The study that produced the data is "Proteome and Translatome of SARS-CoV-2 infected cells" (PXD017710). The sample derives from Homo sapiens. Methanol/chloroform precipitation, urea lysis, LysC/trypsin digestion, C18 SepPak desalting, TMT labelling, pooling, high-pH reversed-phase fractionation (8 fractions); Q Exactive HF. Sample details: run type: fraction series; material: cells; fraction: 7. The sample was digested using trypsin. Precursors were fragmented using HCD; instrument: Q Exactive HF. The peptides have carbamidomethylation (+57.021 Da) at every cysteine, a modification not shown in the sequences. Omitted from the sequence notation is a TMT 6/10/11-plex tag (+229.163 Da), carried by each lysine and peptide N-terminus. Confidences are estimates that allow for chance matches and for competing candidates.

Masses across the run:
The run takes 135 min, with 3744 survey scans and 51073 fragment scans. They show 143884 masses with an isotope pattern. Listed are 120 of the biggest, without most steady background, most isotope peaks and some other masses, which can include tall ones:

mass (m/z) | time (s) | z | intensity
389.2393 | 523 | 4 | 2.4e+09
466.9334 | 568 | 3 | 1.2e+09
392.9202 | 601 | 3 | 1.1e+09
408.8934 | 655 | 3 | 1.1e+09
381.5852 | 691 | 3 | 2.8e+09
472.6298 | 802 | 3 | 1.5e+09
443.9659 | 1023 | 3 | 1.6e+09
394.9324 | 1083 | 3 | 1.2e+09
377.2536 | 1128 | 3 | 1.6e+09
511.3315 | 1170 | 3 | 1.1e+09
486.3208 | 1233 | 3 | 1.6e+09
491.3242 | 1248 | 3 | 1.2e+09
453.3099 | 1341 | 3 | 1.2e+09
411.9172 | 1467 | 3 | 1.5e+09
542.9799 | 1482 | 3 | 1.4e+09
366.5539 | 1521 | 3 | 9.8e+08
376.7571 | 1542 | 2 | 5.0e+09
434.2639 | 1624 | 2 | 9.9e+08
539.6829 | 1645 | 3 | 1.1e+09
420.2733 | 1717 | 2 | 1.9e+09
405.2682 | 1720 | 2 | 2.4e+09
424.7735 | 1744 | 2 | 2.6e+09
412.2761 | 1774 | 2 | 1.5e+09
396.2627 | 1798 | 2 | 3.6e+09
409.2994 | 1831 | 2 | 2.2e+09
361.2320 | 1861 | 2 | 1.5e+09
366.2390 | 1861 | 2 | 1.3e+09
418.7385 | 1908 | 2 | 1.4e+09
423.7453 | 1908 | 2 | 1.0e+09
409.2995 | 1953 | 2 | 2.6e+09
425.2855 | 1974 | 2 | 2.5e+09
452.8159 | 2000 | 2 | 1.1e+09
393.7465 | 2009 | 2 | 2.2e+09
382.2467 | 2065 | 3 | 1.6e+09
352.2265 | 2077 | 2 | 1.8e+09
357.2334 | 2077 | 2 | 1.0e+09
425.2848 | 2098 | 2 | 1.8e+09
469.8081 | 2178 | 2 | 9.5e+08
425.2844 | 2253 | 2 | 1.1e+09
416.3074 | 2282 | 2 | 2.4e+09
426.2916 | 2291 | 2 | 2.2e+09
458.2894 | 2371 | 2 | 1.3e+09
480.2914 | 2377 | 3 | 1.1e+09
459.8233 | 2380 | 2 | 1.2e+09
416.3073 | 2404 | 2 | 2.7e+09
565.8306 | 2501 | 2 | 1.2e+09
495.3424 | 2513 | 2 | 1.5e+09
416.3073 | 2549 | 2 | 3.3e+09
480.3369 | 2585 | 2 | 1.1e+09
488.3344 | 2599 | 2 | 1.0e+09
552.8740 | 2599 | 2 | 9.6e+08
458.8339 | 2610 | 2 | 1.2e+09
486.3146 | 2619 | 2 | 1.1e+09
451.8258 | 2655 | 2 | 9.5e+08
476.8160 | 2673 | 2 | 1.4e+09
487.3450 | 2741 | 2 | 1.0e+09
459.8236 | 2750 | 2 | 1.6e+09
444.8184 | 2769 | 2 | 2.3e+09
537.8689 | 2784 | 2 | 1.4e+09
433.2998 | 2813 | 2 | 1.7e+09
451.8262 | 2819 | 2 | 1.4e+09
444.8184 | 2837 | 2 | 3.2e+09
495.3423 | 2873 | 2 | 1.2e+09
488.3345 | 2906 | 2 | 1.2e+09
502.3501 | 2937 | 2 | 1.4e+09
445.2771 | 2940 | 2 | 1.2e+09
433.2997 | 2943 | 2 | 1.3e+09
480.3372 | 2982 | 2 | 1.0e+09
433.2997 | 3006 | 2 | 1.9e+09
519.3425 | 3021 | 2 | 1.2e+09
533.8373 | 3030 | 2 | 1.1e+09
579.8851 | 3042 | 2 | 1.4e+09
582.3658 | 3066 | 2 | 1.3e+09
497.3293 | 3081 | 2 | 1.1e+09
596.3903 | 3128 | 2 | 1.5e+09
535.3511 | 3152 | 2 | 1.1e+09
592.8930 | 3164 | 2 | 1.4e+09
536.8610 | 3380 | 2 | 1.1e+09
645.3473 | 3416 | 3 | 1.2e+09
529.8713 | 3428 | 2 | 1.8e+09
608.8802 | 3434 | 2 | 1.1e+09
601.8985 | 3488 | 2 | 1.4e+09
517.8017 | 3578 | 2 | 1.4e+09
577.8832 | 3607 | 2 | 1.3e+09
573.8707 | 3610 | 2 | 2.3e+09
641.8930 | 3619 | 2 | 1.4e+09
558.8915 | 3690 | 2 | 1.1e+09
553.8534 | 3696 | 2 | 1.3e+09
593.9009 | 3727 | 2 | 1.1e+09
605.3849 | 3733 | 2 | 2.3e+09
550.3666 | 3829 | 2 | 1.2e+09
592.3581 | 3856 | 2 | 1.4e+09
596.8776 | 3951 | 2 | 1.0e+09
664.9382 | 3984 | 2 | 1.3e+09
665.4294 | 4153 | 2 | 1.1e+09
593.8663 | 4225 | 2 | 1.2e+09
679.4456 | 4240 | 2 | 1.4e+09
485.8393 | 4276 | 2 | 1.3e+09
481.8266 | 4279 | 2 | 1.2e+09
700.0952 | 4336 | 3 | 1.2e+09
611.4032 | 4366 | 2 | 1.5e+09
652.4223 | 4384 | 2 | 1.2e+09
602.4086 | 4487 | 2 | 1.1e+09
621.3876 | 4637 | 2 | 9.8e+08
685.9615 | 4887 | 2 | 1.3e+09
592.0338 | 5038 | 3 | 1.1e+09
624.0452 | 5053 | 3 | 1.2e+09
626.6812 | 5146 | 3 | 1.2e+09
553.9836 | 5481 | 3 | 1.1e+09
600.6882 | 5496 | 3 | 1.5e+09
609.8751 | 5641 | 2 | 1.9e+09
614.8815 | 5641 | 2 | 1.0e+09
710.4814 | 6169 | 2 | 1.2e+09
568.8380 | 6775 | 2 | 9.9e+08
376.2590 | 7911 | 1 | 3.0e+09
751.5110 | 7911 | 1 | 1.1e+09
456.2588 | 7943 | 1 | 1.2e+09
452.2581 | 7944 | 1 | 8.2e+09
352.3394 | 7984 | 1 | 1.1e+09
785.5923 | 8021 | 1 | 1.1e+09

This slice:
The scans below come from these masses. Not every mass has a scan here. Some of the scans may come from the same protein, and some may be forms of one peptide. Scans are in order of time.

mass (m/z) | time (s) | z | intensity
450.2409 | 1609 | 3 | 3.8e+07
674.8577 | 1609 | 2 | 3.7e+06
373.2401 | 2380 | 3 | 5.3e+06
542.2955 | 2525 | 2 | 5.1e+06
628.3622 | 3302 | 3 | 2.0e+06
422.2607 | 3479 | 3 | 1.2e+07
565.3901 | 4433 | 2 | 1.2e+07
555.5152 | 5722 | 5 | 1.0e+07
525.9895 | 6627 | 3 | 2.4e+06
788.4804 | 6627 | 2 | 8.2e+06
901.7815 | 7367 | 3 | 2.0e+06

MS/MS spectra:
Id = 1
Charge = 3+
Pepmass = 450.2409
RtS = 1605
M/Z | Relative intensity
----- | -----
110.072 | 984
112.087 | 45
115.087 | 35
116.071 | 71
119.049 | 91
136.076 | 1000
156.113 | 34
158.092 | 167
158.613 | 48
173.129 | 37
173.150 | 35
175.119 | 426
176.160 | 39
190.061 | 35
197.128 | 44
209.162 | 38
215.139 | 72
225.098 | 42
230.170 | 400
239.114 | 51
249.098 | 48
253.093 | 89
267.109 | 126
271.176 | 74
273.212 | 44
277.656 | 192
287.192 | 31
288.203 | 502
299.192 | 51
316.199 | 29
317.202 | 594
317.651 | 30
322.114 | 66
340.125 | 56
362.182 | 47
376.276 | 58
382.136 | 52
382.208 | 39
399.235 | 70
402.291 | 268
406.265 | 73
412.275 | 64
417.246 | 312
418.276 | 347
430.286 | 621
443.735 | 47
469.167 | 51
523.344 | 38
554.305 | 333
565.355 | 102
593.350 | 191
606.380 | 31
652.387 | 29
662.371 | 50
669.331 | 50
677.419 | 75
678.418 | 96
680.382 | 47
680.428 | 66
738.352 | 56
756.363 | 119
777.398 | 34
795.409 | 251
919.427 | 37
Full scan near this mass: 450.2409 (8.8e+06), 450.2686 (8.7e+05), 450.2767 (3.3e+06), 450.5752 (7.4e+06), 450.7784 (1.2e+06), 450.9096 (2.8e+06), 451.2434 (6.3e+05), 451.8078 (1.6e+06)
Peptide call: SLYSDHELR [confident, 99%]
Marked peaks: y1 175.12; y2 288.20; y3 417.25; y4 554.31; y4++ 277.66; y5 669.33; y6 756.36; y7 919.43; b1 317.20; b2 430.29; b3 593.35; b4 680.38; b5 795.41; y1-NH3 158.09; y2-NH3 271.18; y3-H2O 399.24; y6-H2O 738.35; b2-H2O 412.28; b4-H2O 662.37; b5-H2O 777.40; a2 402.29; a3 565.36; a4 652.39; internal-DH-CO 225.10; internal-HE-CO 239.11; internal-HE-H2O 249.10; internal-DH 253.09; internal-HE 267.11; internal-SDH-H2O 322.11; internal-SDH 340.13; internal-DHE 382.14; internal-SDHE 469.17; immonium H 110.07; immonium R-NH3 112.09; immonium Y 136.08; whole tag 230.17

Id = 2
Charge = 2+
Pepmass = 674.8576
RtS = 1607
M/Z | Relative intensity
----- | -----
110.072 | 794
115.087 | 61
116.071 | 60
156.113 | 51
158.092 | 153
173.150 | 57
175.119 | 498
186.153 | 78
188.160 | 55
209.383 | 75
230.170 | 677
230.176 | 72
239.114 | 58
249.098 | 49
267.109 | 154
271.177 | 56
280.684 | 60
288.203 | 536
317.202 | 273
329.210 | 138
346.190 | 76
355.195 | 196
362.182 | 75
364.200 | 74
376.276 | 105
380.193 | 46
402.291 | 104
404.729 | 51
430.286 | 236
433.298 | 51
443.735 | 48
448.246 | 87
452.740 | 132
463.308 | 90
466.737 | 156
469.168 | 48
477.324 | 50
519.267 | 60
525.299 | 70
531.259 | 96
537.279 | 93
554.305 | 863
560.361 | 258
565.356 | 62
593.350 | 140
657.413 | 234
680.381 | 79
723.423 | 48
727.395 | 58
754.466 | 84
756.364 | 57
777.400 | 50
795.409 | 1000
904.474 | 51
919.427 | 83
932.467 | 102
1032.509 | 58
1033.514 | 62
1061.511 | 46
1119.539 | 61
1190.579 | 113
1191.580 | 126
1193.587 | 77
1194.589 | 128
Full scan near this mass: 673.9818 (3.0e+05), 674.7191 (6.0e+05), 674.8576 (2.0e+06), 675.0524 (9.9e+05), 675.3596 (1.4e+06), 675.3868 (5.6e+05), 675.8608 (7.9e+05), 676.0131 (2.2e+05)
Same neutral mass as scan 1, at another charge and at about the same time. Shared peaks include that scan's b3, b4, b5, y1, y2, y4, y6 and y7.
Peptide call: SLYSDHELR [confident, 99%]
Marked peaks: y1 175.12; y2 288.20; y4 554.31; y6 756.36; y7 919.43; y8 1032.51; b1 317.20; b2 430.29; b3 593.35; b4 680.38; b5 795.41; b6 932.47; b6++ 466.74; b7 1061.51; b7++ 531.26; y1-NH3 158.09; y2-NH3 271.18; y4-NH3 537.28; b5-H2O 777.40; a2 402.29; a3 565.36; a6 904.47; a7 1033.51; internal-HE-CO 239.11; internal-HE-H2O 249.10; internal-HE 267.11; internal-HEL-H2O 362.18; internal-HEL 380.19; internal-SDHE 469.17; immonium H 110.07; whole tag 230.17
Probable second peptide in the scan: GTHTTVSQVQPPPSK (3+, m/z 674.72): y1 376.28; y2 463.31; b3 525.30; y3 560.36; y4 657.41; b5 727.40; y5 754.47

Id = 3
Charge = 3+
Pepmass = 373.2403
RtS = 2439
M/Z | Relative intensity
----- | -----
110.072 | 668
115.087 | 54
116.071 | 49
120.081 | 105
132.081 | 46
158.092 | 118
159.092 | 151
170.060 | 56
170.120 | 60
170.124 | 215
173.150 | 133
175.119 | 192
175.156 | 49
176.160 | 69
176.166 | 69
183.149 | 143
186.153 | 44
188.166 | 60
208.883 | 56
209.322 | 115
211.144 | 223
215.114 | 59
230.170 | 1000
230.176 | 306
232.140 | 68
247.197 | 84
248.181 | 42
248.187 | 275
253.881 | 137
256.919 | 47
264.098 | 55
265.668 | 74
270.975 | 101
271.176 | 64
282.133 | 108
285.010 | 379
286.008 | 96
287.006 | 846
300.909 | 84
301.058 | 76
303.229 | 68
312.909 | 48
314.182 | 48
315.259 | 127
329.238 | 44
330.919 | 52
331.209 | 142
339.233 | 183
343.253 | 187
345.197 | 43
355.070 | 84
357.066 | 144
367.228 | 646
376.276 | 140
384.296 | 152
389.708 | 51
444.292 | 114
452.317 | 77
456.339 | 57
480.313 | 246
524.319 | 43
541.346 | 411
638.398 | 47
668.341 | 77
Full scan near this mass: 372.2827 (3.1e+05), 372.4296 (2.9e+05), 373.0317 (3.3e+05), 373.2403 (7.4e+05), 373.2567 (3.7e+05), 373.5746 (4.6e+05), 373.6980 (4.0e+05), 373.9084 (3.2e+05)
Peptide call: HLPPLVGR [confident, 99%]
Marked peaks: y1 175.12; y2 232.14; y3 331.21; y4 444.29; y5 541.35; y5++ 271.18; y6 638.40; b1 367.23; b2 480.31; y1-NH3 158.09; y2-NH3 215.11; y3-NH3 314.18; y5-NH3 524.32; a1 339.23; a2 452.32; immonium H 110.07; whole tag 230.17

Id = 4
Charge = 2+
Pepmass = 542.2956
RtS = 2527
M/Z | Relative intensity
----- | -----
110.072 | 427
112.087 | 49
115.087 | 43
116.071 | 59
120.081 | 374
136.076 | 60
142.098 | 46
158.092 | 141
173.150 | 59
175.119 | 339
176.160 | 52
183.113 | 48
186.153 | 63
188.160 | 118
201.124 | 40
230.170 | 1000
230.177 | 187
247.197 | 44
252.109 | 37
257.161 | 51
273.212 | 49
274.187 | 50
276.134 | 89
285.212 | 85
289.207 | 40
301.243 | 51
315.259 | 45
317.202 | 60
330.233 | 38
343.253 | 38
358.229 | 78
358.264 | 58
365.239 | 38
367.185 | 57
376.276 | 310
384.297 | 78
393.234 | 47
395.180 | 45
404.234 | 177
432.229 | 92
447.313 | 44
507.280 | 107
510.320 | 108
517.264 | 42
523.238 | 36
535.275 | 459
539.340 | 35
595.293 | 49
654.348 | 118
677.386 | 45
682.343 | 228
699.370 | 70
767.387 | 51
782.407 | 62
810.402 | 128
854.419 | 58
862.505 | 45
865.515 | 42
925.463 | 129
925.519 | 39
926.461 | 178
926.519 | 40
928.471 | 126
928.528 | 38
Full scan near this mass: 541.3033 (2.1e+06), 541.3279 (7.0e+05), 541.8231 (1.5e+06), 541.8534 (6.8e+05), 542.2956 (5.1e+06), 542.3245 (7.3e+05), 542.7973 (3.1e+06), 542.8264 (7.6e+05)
Peptide call: SSMFQVR [confident, 99%]
Marked peaks: y1 175.12; y2 274.19; y6 767.39; b1 317.20; b2 404.23; b3 535.28; b4 682.34; b5 810.40; y1-NH3 158.09; y2-NH3 257.16; b3-H2O 517.26; a1 289.21; a3 507.28; a4 654.35; a5 782.41; immonium R-NH3 112.09; immonium F 120.08; whole tag 230.17

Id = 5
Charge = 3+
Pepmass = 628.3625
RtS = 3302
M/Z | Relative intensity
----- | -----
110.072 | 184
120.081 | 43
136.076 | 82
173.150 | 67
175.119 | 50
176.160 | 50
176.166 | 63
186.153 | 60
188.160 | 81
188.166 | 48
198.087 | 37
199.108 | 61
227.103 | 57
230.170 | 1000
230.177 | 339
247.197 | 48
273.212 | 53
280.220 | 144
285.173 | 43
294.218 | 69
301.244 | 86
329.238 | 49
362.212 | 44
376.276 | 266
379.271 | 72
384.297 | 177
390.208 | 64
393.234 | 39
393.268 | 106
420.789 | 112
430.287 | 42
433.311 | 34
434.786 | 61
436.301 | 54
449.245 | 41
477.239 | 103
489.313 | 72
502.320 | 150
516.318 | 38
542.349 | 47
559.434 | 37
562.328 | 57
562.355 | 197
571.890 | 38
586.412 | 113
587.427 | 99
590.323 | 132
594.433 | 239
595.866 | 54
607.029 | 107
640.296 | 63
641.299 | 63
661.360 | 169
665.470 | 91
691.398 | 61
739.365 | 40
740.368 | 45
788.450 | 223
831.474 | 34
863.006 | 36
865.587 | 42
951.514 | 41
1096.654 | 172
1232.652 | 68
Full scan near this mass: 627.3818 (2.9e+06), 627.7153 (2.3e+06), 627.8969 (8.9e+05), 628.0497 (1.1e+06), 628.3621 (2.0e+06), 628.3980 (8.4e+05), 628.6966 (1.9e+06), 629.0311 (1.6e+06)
Peptide call: KPTM(ox)YPEWK [confident, 99%]
Marked peaks: y1 376.28; y2 562.36; y3 691.40; y4 788.45; y5 951.51; b1 587.43; b1++ 294.22; b3++ 393.27; b7++ 661.36; y8-CH4SO 1232.65; a1 559.43; p-CH4SO+++ 607.03; immonium Y 136.08; whole tag 230.17

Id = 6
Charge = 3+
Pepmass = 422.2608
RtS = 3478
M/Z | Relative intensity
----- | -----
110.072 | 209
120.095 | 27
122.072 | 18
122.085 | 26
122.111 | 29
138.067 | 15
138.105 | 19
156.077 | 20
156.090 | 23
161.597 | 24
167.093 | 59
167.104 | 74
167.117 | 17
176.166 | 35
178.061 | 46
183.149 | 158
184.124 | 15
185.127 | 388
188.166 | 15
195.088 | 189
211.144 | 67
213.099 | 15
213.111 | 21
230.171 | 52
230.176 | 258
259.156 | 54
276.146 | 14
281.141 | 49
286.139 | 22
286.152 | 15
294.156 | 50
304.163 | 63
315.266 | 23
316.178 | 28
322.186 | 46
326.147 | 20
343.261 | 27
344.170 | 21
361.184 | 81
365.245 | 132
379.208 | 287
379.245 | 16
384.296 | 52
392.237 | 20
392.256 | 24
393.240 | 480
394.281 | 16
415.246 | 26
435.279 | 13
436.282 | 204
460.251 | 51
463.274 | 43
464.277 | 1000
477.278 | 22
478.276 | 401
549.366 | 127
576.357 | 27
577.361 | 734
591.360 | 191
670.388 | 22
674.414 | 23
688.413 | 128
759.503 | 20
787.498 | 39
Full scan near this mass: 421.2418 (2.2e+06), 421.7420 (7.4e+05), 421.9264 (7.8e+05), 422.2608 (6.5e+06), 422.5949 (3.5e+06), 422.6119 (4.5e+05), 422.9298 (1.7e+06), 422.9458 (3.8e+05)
Relative to scan 3, this peptide measures about 147.06 Da heavier. Moved by the same mass: that scan's y1 to 322.19 (y2 here), y2 to 379.21 (y3 here), y3 to 478.28 (y4 here), y4 to 591.36 (y5 here), y5 to 688.41 (y6 here).
Peptide call: HLPPLVGRF [leaning, 80%]; or something unlisted [doubtful, 20%]
Marked peaks: y2 322.19; y2++ 161.60; y3 379.21; y4 478.28; y5 591.36; y6 688.41; y7++ 393.24; b3 577.36; b4 674.41; b5 787.50; a3 549.37; a5 759.50; internal-LP-CO 183.15; internal-LP 211.14; immonium H 110.07; whole tag 230.17

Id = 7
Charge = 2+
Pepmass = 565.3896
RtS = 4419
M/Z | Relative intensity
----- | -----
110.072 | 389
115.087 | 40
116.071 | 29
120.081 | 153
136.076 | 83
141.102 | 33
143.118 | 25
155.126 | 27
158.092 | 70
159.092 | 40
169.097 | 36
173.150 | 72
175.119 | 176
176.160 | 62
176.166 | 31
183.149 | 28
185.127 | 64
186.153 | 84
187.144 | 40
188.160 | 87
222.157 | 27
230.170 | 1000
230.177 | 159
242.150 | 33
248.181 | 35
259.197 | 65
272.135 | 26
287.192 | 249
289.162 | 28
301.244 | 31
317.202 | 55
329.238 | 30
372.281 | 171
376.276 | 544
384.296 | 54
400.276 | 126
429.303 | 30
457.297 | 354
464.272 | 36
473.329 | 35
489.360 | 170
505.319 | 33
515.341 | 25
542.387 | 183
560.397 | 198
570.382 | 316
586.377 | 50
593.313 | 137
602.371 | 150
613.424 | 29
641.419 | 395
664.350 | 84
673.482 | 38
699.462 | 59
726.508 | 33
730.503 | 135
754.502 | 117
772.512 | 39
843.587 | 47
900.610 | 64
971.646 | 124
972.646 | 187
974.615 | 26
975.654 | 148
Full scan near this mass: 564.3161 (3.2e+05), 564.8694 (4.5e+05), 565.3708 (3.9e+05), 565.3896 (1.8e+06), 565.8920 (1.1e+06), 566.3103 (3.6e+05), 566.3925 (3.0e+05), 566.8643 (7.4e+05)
Peptide call: GLGIAIK [confident, 99%]
Marked peaks: y1 376.28; y2 489.36; y3 560.40; y4 673.48; y5 730.50; y6 843.59; b1 287.19; b2 400.28; b3 457.30; b4 570.38; b5 641.42; b6 754.50; y3-H2O 542.39; a1 259.20; a2 372.28; a3 429.30; a5 613.42; a6 726.51; internal-GIA 242.15; whole tag 230.17

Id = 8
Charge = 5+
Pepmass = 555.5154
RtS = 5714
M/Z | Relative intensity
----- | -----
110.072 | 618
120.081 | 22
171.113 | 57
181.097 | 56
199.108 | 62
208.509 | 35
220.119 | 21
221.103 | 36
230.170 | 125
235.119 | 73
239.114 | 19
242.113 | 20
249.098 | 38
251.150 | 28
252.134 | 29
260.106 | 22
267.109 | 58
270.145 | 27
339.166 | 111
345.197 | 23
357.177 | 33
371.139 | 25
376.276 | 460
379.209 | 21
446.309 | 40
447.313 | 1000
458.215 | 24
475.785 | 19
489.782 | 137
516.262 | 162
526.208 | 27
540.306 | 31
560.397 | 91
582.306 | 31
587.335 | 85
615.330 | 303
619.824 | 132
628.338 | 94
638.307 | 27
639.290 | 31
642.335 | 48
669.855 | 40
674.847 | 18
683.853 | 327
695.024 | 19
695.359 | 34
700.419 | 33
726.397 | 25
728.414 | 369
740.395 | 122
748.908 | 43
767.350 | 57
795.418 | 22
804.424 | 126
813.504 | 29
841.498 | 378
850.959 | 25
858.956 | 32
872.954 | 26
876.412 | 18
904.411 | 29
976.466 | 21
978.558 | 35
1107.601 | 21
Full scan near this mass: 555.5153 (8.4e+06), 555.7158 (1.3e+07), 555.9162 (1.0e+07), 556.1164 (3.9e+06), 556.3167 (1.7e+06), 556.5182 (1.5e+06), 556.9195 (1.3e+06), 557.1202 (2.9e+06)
Peptide call: DGNVLLHEMQIQHPTASLIAK [confident, 99%]
Marked peaks: y1 376.28; y2 447.31; y3 560.40; b1 345.20; b3 516.26; b4 615.33; b5 728.41; b6 841.50; b7 978.56; b7++ 489.78; b8 1107.60; b9++ 619.82; b10++ 683.85; b11++ 740.40; b12++ 804.42; b13++ 872.95; b13+++ 582.31; b10-H2O++ 674.85; b12-H2O++ 795.42; a4 587.34; a5 700.42; a6 813.50; internal-PT-CO 171.11; internal-PT-H2O 181.10; internal-PT 199.11; internal-HP 235.12; internal-HE-CO 239.11; internal-HE-H2O 249.10; internal-LH 251.15; internal-PTA-H2O 252.13; internal-MQ 260.11; internal-HE 267.11; internal-PTA 270.15; internal-PTAS 357.18; internal-IQH 379.21; internal-HEMQ 526.21; immonium H 110.07; whole tag 230.17

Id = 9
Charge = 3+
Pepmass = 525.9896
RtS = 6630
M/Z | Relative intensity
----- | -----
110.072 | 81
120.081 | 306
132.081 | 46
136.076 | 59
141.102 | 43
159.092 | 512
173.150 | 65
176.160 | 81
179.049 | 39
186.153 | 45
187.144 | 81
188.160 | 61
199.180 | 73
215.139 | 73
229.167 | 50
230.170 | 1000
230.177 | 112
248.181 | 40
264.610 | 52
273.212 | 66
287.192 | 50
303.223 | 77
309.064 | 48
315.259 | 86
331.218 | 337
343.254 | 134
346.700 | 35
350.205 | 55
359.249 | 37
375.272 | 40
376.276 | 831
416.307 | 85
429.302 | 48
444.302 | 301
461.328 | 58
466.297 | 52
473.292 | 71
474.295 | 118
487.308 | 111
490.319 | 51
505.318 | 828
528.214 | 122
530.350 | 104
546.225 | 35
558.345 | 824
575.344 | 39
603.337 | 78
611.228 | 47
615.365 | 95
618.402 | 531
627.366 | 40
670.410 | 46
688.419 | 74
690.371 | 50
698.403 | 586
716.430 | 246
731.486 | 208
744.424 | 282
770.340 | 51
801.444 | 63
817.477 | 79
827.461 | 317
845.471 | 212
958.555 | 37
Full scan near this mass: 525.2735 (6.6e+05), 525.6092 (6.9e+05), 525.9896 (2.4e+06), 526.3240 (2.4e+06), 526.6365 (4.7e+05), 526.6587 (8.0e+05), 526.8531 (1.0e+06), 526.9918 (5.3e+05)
Peptide call: TINWTLLEK [confident, 99%]
Marked peaks: y1 376.28; y2 505.32; y3 618.40; y4 731.49; b1 331.22; b2 444.30; b3 558.35; b4 744.42; b5 845.47; b6 958.56; y1-NH3 359.25; y2-H2O 487.31; b5-H2O 827.46; a1 303.22; a2 416.31; a3 530.35; a4 716.43; a5 817.48; internal-TL-CO 187.14; internal-TL 215.14; immonium W 159.09; whole tag 230.17

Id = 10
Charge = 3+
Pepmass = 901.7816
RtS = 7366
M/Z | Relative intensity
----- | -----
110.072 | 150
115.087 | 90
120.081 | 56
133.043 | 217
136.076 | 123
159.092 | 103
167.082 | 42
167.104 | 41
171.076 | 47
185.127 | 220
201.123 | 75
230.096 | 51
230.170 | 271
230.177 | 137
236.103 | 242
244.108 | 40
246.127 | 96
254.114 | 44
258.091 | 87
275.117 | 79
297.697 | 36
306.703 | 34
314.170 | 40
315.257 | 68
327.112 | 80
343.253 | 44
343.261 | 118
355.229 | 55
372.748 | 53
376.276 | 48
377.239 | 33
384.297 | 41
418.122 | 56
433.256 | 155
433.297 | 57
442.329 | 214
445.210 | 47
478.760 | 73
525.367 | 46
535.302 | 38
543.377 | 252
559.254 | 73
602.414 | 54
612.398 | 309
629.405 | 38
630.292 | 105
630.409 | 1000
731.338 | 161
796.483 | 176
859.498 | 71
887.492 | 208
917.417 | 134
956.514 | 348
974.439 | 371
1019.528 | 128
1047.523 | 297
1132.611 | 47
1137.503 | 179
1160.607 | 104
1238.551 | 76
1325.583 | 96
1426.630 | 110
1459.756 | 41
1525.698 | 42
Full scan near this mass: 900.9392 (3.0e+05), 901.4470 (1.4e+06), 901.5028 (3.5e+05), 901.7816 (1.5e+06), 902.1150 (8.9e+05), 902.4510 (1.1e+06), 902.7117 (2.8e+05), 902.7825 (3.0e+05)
Peptide call: none found

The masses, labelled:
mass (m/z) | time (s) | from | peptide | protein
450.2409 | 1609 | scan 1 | SLYSDHELR | MRPL46
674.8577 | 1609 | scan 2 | SLYSDHELR | MRPL46
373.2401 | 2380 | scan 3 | HLPPLVGR | SFXN3
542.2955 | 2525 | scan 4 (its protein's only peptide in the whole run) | SSMFQVR | CD36 (rests on one peptide)
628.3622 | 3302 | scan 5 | KPTM(ox)YPEWK | PRKCD
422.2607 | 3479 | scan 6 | HLPPLVGRF (uncertain) | SFXN3, if the peptide is right
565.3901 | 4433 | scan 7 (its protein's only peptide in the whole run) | GLGIAIK | NIPA2 (or a close relative) (rests on one peptide)
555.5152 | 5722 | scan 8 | DGNVLLHEMQIQHPTASLIAK | CCT6A
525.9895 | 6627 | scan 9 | TINWTLLEK | PRKCD
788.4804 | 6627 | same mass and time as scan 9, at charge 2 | TINWTLLEK | PRKCD
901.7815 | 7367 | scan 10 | not assigned | -

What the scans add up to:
- Scans 5 and 9: 2 peptides of Protein kinase C delta type (PRKCD, Q05655). These scans cover residues 48-56 and 605-613 of its 676 residues.